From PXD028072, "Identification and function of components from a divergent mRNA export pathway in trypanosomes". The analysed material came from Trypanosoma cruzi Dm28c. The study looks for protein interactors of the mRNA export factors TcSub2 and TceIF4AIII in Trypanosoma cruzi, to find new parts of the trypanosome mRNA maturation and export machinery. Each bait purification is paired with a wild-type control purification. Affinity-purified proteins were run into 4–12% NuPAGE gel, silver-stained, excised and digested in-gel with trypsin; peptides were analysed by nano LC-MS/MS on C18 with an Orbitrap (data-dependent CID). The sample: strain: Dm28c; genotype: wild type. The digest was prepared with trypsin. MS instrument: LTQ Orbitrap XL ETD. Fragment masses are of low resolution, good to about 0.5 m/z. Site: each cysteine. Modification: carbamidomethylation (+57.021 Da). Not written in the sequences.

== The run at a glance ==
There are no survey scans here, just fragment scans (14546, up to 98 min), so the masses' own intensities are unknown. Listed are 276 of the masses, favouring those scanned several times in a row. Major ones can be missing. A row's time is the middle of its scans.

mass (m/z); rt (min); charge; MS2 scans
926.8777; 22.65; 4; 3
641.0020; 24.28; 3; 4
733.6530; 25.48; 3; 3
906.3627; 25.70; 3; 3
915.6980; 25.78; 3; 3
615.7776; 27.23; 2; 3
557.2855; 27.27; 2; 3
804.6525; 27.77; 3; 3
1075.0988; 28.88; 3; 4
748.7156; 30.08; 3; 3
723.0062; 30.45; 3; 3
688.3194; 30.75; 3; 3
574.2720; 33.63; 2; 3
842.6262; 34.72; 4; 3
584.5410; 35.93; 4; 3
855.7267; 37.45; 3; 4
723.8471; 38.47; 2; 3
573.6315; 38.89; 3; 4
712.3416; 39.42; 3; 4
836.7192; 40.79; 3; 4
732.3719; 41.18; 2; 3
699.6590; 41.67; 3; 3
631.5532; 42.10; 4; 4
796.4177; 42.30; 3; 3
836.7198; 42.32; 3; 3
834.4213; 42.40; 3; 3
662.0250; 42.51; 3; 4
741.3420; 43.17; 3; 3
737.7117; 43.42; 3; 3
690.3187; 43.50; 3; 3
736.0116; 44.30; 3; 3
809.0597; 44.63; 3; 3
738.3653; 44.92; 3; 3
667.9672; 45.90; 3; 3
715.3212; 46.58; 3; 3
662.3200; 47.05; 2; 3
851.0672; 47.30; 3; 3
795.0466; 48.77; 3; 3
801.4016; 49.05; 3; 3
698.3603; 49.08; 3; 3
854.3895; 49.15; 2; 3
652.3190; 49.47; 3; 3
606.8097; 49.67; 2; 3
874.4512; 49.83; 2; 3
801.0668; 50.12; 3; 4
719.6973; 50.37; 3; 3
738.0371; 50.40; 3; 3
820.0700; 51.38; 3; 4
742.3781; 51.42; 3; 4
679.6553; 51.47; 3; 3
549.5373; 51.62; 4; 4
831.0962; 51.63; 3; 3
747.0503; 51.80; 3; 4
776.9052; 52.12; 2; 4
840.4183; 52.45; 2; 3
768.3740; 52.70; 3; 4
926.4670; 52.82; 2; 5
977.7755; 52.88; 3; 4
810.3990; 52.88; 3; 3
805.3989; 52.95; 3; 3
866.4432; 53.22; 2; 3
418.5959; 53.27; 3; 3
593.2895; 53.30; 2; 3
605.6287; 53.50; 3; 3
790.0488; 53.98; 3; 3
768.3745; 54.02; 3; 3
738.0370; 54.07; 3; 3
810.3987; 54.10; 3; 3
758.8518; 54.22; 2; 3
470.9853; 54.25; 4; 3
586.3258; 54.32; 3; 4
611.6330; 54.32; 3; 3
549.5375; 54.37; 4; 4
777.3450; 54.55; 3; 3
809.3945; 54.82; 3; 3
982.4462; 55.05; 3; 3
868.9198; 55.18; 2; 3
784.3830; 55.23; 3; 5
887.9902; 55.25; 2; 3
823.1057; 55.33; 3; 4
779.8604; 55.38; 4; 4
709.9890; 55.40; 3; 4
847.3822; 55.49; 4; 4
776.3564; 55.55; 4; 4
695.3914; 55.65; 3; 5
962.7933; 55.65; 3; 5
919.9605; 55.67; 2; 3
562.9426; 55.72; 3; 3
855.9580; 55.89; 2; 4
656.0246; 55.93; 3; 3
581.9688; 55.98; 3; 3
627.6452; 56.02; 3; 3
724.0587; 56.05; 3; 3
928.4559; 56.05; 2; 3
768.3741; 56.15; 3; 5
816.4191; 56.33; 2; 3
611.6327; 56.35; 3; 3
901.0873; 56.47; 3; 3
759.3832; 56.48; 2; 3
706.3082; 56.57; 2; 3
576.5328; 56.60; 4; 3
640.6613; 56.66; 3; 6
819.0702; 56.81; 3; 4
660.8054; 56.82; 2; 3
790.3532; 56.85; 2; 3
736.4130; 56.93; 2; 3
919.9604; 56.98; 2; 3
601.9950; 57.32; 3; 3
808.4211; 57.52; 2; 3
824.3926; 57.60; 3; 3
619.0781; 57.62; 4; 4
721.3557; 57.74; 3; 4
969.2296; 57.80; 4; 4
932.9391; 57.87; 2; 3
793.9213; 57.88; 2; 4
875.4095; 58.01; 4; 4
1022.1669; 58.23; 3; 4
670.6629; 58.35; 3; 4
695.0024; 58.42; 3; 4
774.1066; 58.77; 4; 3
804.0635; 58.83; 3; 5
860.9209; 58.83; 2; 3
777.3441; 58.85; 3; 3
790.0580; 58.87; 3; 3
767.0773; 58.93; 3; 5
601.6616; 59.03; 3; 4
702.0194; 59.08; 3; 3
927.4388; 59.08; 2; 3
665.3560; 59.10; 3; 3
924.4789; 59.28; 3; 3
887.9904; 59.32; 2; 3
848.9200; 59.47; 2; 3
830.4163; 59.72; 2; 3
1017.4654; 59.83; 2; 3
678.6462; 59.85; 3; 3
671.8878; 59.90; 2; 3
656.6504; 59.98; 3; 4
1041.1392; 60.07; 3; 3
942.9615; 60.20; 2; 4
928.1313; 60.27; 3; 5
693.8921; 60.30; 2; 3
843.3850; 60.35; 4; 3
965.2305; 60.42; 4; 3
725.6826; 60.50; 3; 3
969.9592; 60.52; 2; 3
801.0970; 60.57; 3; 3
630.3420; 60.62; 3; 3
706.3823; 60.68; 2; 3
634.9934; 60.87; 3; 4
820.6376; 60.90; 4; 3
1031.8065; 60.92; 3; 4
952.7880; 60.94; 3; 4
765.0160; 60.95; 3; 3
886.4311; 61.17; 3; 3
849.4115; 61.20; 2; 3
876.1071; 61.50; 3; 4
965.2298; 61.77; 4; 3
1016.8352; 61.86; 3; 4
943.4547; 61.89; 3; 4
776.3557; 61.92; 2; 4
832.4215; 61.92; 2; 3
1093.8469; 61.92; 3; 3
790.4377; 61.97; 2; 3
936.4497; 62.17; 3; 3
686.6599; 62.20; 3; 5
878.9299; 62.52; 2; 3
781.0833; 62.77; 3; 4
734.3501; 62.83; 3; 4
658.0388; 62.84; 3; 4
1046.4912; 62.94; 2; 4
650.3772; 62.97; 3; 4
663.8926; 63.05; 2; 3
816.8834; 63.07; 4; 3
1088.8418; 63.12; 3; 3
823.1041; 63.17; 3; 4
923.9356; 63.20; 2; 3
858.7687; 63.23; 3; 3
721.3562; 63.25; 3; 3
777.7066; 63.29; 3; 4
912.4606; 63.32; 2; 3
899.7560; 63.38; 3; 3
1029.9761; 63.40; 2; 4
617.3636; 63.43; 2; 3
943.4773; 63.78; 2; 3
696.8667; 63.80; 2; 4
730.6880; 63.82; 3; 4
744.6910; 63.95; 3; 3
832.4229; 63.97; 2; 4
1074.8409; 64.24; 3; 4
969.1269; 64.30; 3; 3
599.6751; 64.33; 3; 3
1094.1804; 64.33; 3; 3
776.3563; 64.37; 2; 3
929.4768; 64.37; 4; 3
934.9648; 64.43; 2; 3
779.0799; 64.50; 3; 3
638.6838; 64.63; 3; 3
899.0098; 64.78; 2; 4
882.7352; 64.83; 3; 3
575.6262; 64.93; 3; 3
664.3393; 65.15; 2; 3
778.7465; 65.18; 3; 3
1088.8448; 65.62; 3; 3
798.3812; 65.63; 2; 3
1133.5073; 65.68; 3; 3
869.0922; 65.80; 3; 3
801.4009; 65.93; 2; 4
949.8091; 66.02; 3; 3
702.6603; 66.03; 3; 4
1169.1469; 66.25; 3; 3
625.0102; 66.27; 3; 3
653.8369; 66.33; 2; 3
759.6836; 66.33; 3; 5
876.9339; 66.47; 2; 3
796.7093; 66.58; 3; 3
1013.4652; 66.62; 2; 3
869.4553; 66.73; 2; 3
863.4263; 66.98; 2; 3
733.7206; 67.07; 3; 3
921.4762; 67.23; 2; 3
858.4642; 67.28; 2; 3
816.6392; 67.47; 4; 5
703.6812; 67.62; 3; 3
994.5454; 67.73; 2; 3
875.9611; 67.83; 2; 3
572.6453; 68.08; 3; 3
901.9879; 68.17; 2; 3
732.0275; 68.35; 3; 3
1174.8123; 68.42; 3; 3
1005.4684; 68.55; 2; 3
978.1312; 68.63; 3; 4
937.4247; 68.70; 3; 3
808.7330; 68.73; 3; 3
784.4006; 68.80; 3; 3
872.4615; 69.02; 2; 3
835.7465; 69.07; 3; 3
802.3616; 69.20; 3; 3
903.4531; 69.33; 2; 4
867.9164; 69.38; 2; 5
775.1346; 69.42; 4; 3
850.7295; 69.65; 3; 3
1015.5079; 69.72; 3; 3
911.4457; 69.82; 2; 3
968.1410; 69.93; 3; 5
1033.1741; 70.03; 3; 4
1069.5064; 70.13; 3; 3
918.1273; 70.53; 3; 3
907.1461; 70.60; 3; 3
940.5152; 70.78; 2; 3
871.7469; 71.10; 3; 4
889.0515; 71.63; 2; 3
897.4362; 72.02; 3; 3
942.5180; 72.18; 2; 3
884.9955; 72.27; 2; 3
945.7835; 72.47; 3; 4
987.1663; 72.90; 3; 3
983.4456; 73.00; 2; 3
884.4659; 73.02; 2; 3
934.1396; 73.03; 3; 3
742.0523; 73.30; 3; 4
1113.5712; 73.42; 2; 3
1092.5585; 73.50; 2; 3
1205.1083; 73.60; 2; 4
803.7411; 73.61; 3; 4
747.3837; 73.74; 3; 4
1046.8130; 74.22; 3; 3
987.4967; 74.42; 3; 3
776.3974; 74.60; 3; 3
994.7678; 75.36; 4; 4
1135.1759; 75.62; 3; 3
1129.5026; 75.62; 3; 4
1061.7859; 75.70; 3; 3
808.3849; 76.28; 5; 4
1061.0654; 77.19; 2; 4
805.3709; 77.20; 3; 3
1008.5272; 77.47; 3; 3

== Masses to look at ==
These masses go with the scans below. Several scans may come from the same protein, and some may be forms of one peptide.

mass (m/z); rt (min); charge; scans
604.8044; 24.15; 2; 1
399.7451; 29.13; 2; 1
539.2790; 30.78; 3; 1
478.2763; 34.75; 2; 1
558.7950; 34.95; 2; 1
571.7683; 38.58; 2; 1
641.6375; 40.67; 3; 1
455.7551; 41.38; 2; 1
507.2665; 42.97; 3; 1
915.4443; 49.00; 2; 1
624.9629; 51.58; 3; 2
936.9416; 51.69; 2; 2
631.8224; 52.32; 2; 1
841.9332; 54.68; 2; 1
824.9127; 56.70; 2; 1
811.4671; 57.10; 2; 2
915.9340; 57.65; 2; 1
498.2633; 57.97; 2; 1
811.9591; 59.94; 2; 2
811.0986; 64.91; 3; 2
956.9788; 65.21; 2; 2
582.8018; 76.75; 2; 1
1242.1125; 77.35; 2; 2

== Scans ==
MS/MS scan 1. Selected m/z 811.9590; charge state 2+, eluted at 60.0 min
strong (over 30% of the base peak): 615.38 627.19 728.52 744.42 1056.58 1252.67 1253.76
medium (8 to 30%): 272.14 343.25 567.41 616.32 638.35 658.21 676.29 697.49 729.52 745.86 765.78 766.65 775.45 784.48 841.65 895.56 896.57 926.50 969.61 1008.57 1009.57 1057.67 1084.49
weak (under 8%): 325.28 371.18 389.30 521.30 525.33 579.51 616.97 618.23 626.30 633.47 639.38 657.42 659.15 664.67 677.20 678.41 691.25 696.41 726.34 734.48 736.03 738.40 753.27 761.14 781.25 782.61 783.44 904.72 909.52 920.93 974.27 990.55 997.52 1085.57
Candidate sequences:
- VN(+0.98)GVPVSQILPETLR [very likely]
Source protein: 40S ribosomal protein S16 (TCDM_14278, V5BQ45)
Fragment ions: 272.14 = b3, 343.25 = a4, 371.18 = b4, 389.30 = y3, 567.41 = b6, 615.38 = y5, 616.32 = y5+i, 627.19 = y11^2, 676.29 = y12^2, 728.52 = y6, 729.52 = y6+i, 841.65 = y7, 895.56 = b9, 896.57 = b9+i, 969.61 = y8, 990.55 = b10-H2O, 1008.57 = b10, 1009.57 = b10+i, 1056.58 = y9, 1057.67 = y9+i, 1252.67 = y11, 1253.76 = y11+i

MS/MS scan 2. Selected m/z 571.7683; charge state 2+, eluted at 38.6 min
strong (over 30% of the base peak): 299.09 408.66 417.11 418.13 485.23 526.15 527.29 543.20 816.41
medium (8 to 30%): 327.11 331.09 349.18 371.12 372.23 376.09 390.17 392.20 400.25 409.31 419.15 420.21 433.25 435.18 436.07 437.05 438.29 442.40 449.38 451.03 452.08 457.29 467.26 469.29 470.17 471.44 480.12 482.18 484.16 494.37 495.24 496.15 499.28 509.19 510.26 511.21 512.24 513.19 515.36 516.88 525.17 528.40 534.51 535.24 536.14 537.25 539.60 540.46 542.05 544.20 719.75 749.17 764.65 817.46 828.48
Candidate sequences:
- YYPANDIMR [toss-up]
Source protein: Nucleoporin (TCDM_01574, V5BYJ7), if the peptide is right
Fragment ions: 299.09 = a2, 327.11 = b2, 408.66 = y7^2, 816.41 = y7, 817.46 = y7+i

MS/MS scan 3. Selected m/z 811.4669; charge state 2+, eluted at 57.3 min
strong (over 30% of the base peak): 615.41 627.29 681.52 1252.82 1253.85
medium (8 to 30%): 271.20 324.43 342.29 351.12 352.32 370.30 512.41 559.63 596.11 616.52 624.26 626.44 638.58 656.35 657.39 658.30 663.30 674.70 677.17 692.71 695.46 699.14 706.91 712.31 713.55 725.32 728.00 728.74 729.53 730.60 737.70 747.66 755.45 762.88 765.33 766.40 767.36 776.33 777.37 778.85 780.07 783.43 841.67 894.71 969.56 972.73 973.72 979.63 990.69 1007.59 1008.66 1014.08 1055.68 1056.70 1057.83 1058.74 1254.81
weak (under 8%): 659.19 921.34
Compared with scan 1, the neutral mass is about 0.98 Da lighter. Shared peaks include scan 1's y5, y6, y7, y8, y9, y11 and y11^2.
Candidate sequences:
- VNGVPVSQILPETLR [near certain]
Source protein: 40S ribosomal protein S16 (TCDM_14278, V5BQ45)
Fragment ions: 271.20 = b3, 342.29 = a4, 370.30 = b4, 615.41 = y5, 616.52 = y5+i, 627.29 = y11^2, 728.74 = y6, 841.67 = y7, 894.71 = b9, 969.56 = y8, 990.69 = b10-NH3, 1007.59 = b10, 1008.66 = b10+i, 1056.70 = y9, 1252.82 = y11, 1253.85 = y11+i

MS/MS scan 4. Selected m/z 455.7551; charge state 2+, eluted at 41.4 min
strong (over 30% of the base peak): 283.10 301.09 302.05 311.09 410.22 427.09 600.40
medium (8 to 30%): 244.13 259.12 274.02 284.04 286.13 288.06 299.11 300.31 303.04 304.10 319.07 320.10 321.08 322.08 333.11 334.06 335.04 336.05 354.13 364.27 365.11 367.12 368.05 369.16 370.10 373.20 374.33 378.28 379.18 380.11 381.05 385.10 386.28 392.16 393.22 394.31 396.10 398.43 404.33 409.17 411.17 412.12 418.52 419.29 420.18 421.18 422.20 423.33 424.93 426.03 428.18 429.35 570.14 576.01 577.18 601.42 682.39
Candidate sequences: unknown

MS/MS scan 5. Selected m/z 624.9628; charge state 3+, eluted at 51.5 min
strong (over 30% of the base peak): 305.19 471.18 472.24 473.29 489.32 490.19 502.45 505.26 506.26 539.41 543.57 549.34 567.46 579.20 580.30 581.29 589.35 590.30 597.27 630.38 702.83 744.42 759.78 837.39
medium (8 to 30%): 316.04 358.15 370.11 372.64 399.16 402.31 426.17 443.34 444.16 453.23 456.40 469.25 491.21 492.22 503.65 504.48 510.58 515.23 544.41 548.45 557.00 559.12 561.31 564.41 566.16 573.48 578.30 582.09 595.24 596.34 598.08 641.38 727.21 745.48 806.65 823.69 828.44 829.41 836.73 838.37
Candidate sequences:
- SLGYGYVNFQNPADAEK [very likely]
Source protein: Polyadenylate-binding protein (TCDM_00069, V5DUJ1)
Fragment ions: 510.58 = y9^2, 515.23 = y5-H2O, 567.46 = y10^2, 630.38 = y6, 641.38 = b6, 744.42 = y7, 745.48 = y7+i

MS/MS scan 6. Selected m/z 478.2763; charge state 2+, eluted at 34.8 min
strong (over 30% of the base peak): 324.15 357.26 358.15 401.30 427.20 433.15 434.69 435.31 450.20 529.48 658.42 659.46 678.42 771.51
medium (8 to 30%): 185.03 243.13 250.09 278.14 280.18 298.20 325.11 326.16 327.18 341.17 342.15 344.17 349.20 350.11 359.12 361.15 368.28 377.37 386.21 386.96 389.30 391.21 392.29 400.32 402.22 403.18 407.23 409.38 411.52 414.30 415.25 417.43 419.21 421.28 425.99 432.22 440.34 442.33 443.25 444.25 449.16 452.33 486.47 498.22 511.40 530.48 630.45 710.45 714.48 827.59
Candidate sequences:
- SPLEATPLK [near certain]
Source protein: Nucleoporin (TCDM_01574, V5BYJ7)
Fragment ions: 185.03 = b2, 280.18 = b3-H2O, 298.20 = b3, 357.26 = y3, 427.20 = b4, 434.69 = y8^2, 440.34 = y4-H2O, 498.22 = b5, 511.40 = y5-H2O, 529.48 = y5, 530.48 = y5+i, 658.42 = y6, 659.46 = y6+i, 678.42 = b7-H2O, 771.51 = y7

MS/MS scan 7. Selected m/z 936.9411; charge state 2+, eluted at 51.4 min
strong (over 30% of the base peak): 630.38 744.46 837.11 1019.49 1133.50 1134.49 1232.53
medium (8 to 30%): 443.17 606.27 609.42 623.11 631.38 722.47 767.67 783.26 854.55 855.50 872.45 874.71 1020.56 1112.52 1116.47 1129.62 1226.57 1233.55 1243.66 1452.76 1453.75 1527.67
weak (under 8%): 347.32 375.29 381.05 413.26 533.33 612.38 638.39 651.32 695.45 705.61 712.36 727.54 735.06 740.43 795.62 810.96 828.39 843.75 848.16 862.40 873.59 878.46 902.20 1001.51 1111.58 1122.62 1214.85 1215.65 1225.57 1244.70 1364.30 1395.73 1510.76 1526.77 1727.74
Candidate sequences:
- SLGYGYVNFQNPADAEK [near certain]
Source protein: Polyadenylate-binding protein (TCDM_00069, V5DUJ1)
Fragment ions: 347.32 = y3, 533.33 = y5, 612.38 = y6-H2O, 630.38 = y6, 631.38 = y6+i, 712.36 = a7, 722.47 = b7-H2O, 740.43 = b7, 744.46 = y7, 837.11 = y15^2, 854.55 = b8, 855.50 = y8-NH3, 872.45 = y8, 873.59 = y8+i, 1019.49 = y9, 1020.56 = y9+i, 1111.58 = b10-H2O, 1112.52 = b10-NH3, 1116.47 = y10-NH3, 1129.62 = b10, 1133.50 = y10, 1134.49 = y10+i, 1225.57 = b11-H2O, 1226.57 = b11-NH3, 1232.53 = y11, 1233.55 = y11+i, 1243.66 = b11, 1244.70 = b11+i, 1395.73 = y12, 1452.76 = y13, 1453.75 = y13+i, 1526.77 = b14

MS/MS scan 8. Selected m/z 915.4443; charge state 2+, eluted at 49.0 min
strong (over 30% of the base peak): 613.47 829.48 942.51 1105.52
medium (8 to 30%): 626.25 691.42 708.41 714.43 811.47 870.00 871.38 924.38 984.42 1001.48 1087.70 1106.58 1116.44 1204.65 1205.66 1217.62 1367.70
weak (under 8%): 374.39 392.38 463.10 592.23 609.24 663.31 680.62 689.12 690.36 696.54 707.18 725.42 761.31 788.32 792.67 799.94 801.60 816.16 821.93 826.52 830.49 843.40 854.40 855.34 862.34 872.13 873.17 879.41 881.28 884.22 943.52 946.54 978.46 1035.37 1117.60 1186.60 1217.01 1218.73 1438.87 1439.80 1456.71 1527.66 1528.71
Candidate sequences:
- NNYAYVYLDTPAAAQR [near certain]
Source protein: RNA-binding protein (C4B63_17g54, A0A2H4FYN3)
Fragment ions: 609.24 = b5-NH3, 613.47 = y6, 626.25 = b5, 707.18 = b6-H2O, 708.41 = b6-NH3, 714.43 = y7, 725.42 = b6, 801.60 = y14^2, 811.47 = y8-H2O, 829.48 = y8, 830.49 = y8+i, 871.38 = b7-NH3, 924.38 = y9-H2O, 942.51 = y9, 943.52 = y9+i, 984.42 = b8-NH3, 1001.48 = b8, 1087.70 = y10-H2O, 1105.52 = y10, 1106.58 = y10+i, 1116.44 = b9, 1117.60 = b9+i, 1186.60 = y11-H2O, 1204.65 = y11, 1205.66 = y11+i, 1217.62 = b10, 1218.73 = b10+i, 1367.70 = y12, 1456.71 = b13, 1527.66 = b14, 1528.71 = b14+i

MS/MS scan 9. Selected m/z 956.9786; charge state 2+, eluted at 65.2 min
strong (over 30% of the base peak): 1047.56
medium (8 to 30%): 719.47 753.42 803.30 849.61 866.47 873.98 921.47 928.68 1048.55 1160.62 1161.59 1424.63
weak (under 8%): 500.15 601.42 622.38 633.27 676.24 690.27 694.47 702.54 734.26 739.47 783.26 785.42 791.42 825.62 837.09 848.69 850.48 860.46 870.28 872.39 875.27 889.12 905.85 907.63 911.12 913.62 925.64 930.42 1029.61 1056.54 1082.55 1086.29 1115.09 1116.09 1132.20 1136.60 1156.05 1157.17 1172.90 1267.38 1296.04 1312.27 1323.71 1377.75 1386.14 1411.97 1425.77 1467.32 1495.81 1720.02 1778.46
Candidate sequences:
- LFDLTYIPETSEDTLR [very likely]
Source protein: Uncharacterized protein (TCDM_04319, V5BH81)
Fragment ions: 633.27 = y5, 753.42 = b6, 803.30 = y7-H2O, 866.47 = b7, 1029.61 = y9-H2O, 1047.56 = y9, 1048.55 = y9+i, 1160.62 = y10, 1161.59 = y10+i, 1323.71 = y11, 1424.63 = y12, 1425.77 = y12+i

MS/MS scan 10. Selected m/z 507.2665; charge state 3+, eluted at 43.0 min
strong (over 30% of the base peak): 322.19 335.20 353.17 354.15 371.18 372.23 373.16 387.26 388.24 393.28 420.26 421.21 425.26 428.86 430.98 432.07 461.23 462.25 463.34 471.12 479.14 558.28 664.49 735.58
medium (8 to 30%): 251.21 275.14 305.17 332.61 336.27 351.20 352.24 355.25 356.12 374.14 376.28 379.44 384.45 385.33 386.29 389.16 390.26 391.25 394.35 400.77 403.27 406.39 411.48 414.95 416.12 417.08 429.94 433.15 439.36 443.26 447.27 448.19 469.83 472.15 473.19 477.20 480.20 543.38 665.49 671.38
Candidate sequences:
- DNRGDINAYLLQK [near certain]
Source protein: Nucleoporin (TCDM_01574, V5BYJ7)
Fragment ions: 275.14 = y2, 388.24 = y3, 389.16 = y3+i, 393.28 = b7^2, 428.86 = b8^2, 443.26 = b4, 558.28 = b5, 664.49 = y5, 665.49 = y5+i, 671.38 = b6, 735.58 = y6

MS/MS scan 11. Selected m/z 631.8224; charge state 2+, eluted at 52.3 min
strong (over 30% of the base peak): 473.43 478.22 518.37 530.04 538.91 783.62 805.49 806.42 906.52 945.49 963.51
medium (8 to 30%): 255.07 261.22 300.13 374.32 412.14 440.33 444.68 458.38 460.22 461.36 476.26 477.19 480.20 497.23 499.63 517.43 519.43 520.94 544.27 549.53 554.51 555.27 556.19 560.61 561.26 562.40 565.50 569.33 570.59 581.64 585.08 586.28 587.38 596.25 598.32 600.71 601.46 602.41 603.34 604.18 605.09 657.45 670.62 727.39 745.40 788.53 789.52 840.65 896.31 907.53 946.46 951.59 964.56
Candidate sequences:
- DALGTWTGSLGGK [near certain]
Source protein: Putative 40S ribosomal protein S10 (C4B63_13g241, A0A2V2VNR9)
Fragment ions: 261.22 = y3, 300.13 = b3, 374.32 = y4, 440.33 = b5-H2O, 458.38 = b5, 461.36 = y5, 518.37 = y6, 519.43 = y6+i, 538.91 = y11^2, 727.39 = b7-H2O, 745.40 = b7, 805.49 = y8, 806.42 = y8+i, 906.52 = y9, 907.53 = y9+i, 963.51 = y10, 964.56 = y10+i

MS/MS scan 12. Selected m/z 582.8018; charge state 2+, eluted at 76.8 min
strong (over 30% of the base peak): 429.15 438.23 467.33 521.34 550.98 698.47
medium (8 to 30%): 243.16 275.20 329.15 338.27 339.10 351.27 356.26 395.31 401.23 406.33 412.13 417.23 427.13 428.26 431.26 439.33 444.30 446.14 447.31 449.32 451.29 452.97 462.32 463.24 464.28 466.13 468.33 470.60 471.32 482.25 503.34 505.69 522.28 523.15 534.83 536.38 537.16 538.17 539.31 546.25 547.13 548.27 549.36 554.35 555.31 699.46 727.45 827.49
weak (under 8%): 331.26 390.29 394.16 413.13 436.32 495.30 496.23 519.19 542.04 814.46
Candidate sequences:
- (-17.03)-QILELFSGM(+15.99)K [near certain]
Source protein: RNA-binding protein (C4B63_17g54, A0A2H4FYN3)
Fragment ions: 338.27 = b3, 351.27 = y3, 438.23 = y4, 449.32 = b4-H2O, 467.33 = b4, 468.33 = b4+i, 698.47 = y6, 699.46 = y6+i, 727.45 = b6, 814.46 = b7, 827.49 = y7

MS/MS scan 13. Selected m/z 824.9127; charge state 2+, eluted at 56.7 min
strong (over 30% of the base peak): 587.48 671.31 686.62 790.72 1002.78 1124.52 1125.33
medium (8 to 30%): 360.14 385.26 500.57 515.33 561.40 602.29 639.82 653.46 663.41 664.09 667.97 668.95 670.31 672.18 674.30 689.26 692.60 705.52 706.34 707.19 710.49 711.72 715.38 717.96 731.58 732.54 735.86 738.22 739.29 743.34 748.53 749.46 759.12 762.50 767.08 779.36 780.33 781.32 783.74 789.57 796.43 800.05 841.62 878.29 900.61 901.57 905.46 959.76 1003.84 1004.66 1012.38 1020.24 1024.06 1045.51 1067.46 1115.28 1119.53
Candidate sequences:
- SVEAGSFADVVSDPLR [very likely]
Source protein: Protein disulfide isomerase (TCDM_08446, V5ASA4)
Fragment ions: 385.26 = y3, 500.57 = y4, 587.48 = y5, 686.62 = y6, 749.46 = b8, 900.61 = y8

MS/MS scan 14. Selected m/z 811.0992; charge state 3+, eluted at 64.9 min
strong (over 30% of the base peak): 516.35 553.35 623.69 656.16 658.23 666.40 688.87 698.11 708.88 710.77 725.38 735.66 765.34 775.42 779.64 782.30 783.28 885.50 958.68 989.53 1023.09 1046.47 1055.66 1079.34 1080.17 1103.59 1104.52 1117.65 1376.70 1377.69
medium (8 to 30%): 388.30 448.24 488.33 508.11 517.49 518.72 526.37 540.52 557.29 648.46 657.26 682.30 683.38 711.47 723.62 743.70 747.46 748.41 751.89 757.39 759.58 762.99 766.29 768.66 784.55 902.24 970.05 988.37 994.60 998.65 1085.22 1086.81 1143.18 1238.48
Candidate sequences:
- AAADETQISQTFIGLQQLQLQK [very likely]
Source protein: C3H1-type domain-containing protein (TCDM_11529, V5B944)
Fragment ions: 388.30 = y3, 516.35 = y4, 658.23 = y11^2, 688.87 = b13^2, 708.88 = y12^2, 757.39 = y6, 885.50 = y7, 902.24 = b17^2, 958.68 = b18^2, 998.65 = y8, 1055.66 = y9, 1079.34 = b20^2, 1143.18 = b21^2, 1376.70 = b13, 1377.69 = b13+i

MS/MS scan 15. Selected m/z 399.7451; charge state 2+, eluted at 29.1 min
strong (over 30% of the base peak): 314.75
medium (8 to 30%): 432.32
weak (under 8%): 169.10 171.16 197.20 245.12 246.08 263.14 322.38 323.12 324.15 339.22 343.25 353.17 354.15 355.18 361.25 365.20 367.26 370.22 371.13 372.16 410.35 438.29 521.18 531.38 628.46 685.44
Candidate sequences:
- LGPVASVR [near certain]
Source protein: Polyadenylate-binding protein (TCDM_00069, V5DUJ1)
Fragment ions: 314.75 = y6^2, 339.22 = a4, 361.25 = y3, 367.26 = b4, 432.32 = y4, 438.29 = b5, 531.38 = y5, 628.46 = y6, 685.44 = y7

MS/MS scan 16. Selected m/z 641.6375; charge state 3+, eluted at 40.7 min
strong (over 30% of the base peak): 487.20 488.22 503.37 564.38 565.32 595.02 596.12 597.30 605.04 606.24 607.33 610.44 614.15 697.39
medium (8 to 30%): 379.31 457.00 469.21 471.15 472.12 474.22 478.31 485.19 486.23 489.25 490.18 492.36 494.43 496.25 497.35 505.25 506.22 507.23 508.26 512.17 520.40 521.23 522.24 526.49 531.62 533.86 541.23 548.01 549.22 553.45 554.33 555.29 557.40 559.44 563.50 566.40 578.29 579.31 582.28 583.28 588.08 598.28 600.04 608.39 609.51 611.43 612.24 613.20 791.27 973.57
Candidate sequences:
- M(+15.99)KYDTAELGYEKVM(+15.99)GR [long shot]
Source protein: Xrn1 N-terminal domain-containing protein (ECC02_001870, A0A7J6YE16), if the peptide is right
Fragment ions: 379.31 = y3, 478.31 = y4 or y8^2, 554.33 = b4, 595.02 = b10^2

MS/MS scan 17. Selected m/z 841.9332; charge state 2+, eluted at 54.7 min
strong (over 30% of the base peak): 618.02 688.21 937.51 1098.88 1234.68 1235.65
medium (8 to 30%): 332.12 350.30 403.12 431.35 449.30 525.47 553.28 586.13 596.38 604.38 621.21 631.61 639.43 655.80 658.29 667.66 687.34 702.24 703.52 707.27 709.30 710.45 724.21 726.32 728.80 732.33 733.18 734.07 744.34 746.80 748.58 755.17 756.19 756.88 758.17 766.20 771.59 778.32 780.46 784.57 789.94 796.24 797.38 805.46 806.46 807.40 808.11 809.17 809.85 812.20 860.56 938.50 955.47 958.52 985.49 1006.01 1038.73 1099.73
Candidate sequences:
- TFTVPSIQVM(+15.99)QLM(+15.99)R [very likely]
Source protein: Putative 40S ribosomal protein S10 (C4B63_13g241, A0A2V2VNR9)
Fragment ions: 332.12 = b3-H2O, 350.30 = b3, 431.35 = b4-H2O, 449.30 = b4, 618.02 = y10^2, 667.66 = y11^2, 710.45 = y5, 937.51 = y7, 938.50 = y7+i, 955.47 = b9-H2O, 1234.68 = y10, 1235.65 = y10+i

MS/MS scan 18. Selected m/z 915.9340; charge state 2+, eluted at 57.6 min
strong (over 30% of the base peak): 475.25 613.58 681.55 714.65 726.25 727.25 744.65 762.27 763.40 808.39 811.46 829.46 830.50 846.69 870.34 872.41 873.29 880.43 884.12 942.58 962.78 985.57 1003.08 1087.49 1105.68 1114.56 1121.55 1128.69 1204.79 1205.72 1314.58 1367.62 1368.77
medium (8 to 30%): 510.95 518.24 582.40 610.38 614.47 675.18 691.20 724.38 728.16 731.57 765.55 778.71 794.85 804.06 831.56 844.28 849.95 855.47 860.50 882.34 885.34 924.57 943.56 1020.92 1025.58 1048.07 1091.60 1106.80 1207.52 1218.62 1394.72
Relative to scan 8, this peptide measures about 0.98 Da heavier. The peaks in common include that scan's y6, y7, y8, y9, y10, y11 and y12.
Candidate sequences:
- NN(+0.98)YAYVYLDTPAAAQR [likely]
- N(+0.98)NYAYVYLDTPAAAQR [long shot]
Source protein: RNA-binding protein (C4B63_17g54, A0A2H4FYN3)
Fragment ions, taking the likeliest candidate: 610.38 = b5-NH3, 613.58 = y6, 614.47 = y6+i, 714.65 = y7, 726.25 = b6, 829.46 = y8, 830.50 = y8+i, 872.41 = b7-NH3, 924.57 = y9-H2O, 942.58 = y9, 943.56 = y9+i, 1105.68 = y10, 1106.80 = y10+i, 1204.79 = y11, 1218.62 = b10, 1367.62 = y12

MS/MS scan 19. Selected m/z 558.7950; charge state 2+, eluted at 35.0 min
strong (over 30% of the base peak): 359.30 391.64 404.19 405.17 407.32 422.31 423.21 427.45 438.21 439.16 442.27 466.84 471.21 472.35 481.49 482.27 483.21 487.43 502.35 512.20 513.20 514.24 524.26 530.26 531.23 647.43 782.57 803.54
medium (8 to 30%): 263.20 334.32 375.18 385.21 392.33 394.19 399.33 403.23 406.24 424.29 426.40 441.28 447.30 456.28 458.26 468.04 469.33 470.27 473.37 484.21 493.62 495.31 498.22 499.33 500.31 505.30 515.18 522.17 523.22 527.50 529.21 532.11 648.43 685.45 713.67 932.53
Candidate sequences:
- LAEGVCQALR [near certain]
Source protein: ribose-phosphate diphosphokinase (TCDM_02935, V5BQA6)
Fragment ions: 359.30 = y3, 466.84 = y8^2, 469.33 = y4-H2O, 487.43 = y4, 502.35 = y9^2, 647.43 = y5, 648.43 = y5+i, 803.54 = y7, 932.53 = y8

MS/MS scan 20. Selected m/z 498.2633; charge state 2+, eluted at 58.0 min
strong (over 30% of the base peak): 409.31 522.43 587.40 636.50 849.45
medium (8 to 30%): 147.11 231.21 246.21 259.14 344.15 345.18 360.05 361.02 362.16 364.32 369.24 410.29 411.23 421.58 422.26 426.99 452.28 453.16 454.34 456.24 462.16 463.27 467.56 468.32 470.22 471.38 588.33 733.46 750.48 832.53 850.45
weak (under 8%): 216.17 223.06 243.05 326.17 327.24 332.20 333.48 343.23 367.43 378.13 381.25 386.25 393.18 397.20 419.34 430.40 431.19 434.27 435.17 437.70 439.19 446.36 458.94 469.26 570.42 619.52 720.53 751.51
Candidate sequences:
- (-17.03)-QFTNLYVK [near certain]
Source protein: Polyadenylate-binding protein (TCDM_00069, V5DUJ1)
Fragment ions: 147.11 = y1, 231.21 = a2, 246.21 = y2, 259.14 = b2, 332.20 = a3, 343.23 = b3-NH3, 360.05 = b3, 369.24 = y6^2, 409.31 = y3, 410.29 = y3+i, 456.24 = b4-H2O, 522.43 = y4, 570.42 = b5-NH3, 587.40 = b5, 588.33 = b5+i, 619.52 = y5-NH3, 636.50 = y5, 720.53 = y6-NH3, 733.46 = b6-NH3, 750.48 = b6, 751.51 = b6+i, 832.53 = b7-NH3, 849.45 = b7, 850.45 = b7+i

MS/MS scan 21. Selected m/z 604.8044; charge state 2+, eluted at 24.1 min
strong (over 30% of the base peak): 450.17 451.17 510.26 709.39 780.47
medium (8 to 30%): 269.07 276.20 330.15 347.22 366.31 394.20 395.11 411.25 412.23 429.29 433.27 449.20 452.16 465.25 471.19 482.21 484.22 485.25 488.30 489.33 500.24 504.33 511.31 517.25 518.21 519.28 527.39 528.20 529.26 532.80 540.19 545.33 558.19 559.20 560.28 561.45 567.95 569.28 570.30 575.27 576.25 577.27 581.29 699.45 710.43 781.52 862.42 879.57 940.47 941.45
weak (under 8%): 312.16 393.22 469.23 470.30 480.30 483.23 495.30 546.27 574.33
Candidate sequences:
- GSGQVAQAYATR [near certain]
Source protein: 40S ribosomal protein S16 (TCDM_14278, V5BQ45)
Fragment ions: 276.20 = y2, 312.16 = b4-H2O, 330.15 = b4, 347.22 = y3, 411.25 = b5-H2O, 429.29 = b5, 482.21 = b6-H2O, 495.30 = y9-H2O^2, 500.24 = b6, 504.33 = y9^2, 510.26 = y4, 511.31 = y4+i, 532.80 = y10^2, 581.29 = y5, 699.45 = b8, 709.39 = y6, 710.43 = y6+i, 780.47 = y7, 781.52 = y7+i, 862.42 = b9, 879.57 = y8

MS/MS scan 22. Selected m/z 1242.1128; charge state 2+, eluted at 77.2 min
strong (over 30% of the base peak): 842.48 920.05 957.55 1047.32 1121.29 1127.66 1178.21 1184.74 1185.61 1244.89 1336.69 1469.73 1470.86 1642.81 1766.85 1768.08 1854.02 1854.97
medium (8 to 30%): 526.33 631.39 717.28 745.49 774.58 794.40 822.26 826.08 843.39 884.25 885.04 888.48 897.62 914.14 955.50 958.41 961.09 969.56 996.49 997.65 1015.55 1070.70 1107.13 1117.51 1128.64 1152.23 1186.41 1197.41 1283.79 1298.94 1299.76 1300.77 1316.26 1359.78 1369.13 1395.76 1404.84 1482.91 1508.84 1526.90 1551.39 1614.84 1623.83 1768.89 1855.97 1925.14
Candidate sequences:
- (+42.01)-SNFPAASPSIWVGGLDPNLNEQK [near certain]
Source protein: Polyadenylate-binding protein (TCDM_00069, V5DUJ1)
Fragment ions: 631.39 = y5, 717.28 = b7, 745.49 = y6, 842.48 = y7, 843.39 = y7+i, 884.25 = y16^2 or b9-NH3, 957.55 = y8, 958.41 = y8+i, 996.49 = b10-H2O, 1047.32 = y20^2, 1070.70 = y9, 1127.66 = y10, 1128.64 = y10+i, 1184.74 = y11, 1185.61 = y11+i, 1283.79 = y12, 1395.76 = b14-H2O, 1469.73 = y13, 1470.86 = y13+i, 1508.84 = b15-H2O, 1526.90 = b15, 1623.83 = b16-H2O, 1766.85 = y16, 1854.02 = y17, 1854.97 = y17+i, 1925.14 = y18

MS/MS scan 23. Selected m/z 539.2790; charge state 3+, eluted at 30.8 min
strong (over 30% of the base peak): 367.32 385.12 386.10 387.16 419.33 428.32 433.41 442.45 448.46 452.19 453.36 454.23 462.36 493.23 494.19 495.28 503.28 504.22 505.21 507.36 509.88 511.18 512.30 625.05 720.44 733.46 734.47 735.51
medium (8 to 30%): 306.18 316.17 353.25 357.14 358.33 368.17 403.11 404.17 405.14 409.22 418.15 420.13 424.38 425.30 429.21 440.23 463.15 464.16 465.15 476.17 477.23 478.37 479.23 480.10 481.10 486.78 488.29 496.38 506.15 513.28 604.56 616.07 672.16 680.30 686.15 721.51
Candidate sequences:
- (-17.03)-QQQHSKYPNLYVK [near certain]
Source protein: Polyadenylate-binding protein (TCDM_00069, V5DUJ1)
Fragment ions: 367.32 = y6^2, 409.22 = y3, 442.45 = b7^2, 505.21 = b4, 604.56 = b10^2, 625.05 = y10^2, 686.15 = b11^2, 720.44 = b6, 733.46 = y6, 734.47 = y6+i

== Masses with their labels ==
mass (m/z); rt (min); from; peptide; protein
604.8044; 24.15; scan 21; GSGQVAQAYATR; 40S ribosomal protein S16 (V5BQ45)
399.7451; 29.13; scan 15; LGPVASVR; Polyadenylate-binding protein (V5DUJ1)
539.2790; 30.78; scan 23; (-17.03)-QQQHSKYPNLYVK; Polyadenylate-binding protein (V5DUJ1)
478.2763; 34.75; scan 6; SPLEATPLK; Nucleoporin (V5BYJ7)
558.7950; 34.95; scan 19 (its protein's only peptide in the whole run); LAEGVCQALR; ribose-phosphate diphosphokinase (V5BQA6) (rests on one peptide)
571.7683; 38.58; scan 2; YYPANDIMR (uncertain); Nucleoporin (V5BYJ7), if the peptide is right
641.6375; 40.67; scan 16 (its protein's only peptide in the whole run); M(+15.99)KYDTAELGYEKVM(+15.99)GR (only a guess); Xrn1 N-terminal domain-containing protein (A0A7J6YE16), if the peptide is right (rests on one peptide)
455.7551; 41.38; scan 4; unassigned; -
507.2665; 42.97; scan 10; DNRGDINAYLLQK; Nucleoporin (V5BYJ7)
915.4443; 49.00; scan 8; NNYAYVYLDTPAAAQR; RNA-binding protein (A0A2H4FYN3)
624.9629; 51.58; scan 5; SLGYGYVNFQNPADAEK; Polyadenylate-binding protein (V5DUJ1)
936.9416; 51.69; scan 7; SLGYGYVNFQNPADAEK; Polyadenylate-binding protein (V5DUJ1)
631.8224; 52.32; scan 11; DALGTWTGSLGGK; Putative 40S ribosomal protein S10 (A0A2V2VNR9)
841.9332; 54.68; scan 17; TFTVPSIQVM(+15.99)QLM(+15.99)R; Putative 40S ribosomal protein S10 (A0A2V2VNR9)
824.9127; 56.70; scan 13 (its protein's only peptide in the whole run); SVEAGSFADVVSDPLR; Protein disulfide isomerase (V5ASA4) (rests on one peptide)
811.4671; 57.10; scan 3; VNGVPVSQILPETLR; 40S ribosomal protein S16 (V5BQ45)
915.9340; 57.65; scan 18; NN(+0.98)YAYVYLDTPAAAQR (site uncertain); RNA-binding protein (A0A2H4FYN3)
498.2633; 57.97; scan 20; (-17.03)-QFTNLYVK; Polyadenylate-binding protein (V5DUJ1)
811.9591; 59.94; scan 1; VN(+0.98)GVPVSQILPETLR; 40S ribosomal protein S16 (V5BQ45)
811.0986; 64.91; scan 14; AAADETQISQTFIGLQQLQLQK; C3H1-type domain-containing protein (V5B944)
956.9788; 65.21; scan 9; LFDLTYIPETSEDTLR; Uncharacterized protein (V5BH81)
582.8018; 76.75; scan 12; (-17.03)-QILELFSGM(+15.99)K; RNA-binding protein (A0A2H4FYN3)
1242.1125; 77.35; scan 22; (+42.01)-SNFPAASPSIWVGGLDPNLNEQK; Polyadenylate-binding protein (V5DUJ1)

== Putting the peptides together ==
- Scans 1, 3 and 21: 2 peptides of 40S ribosomal protein S16 (TCDM_14278, V5BQ45). These scans cover residues 37-51 and 77-88 of its 149 residues.
- Scans 5, 7, 15, 20, 22 and 23: 5 peptides of Polyadenylate-binding protein (TCDM_00069, V5DUJ1). These scans cover residues 2-24, 32-39, 49-65, 182-189 and 281-293 of its 550 residues.
- Scans 6 and 10: 2 peptides of Nucleoporin (TCDM_01574, V5BYJ7). These scans cover residues 170-182 and 280-288 of its 504 residues. Scan 2 may belong here too.
- Scans 8, 12 and 18: 2 peptides of RNA-binding protein (C4B63_17g54, A0A2H4FYN3). These scans cover residues 169-178 and 187-202 of its 253 residues.
- Scans 11 and 17: 2 peptides of Putative 40S ribosomal protein S10 (C4B63_13g241, A0A2V2VNR9). These scans cover residues 28-54 of its 161 residues.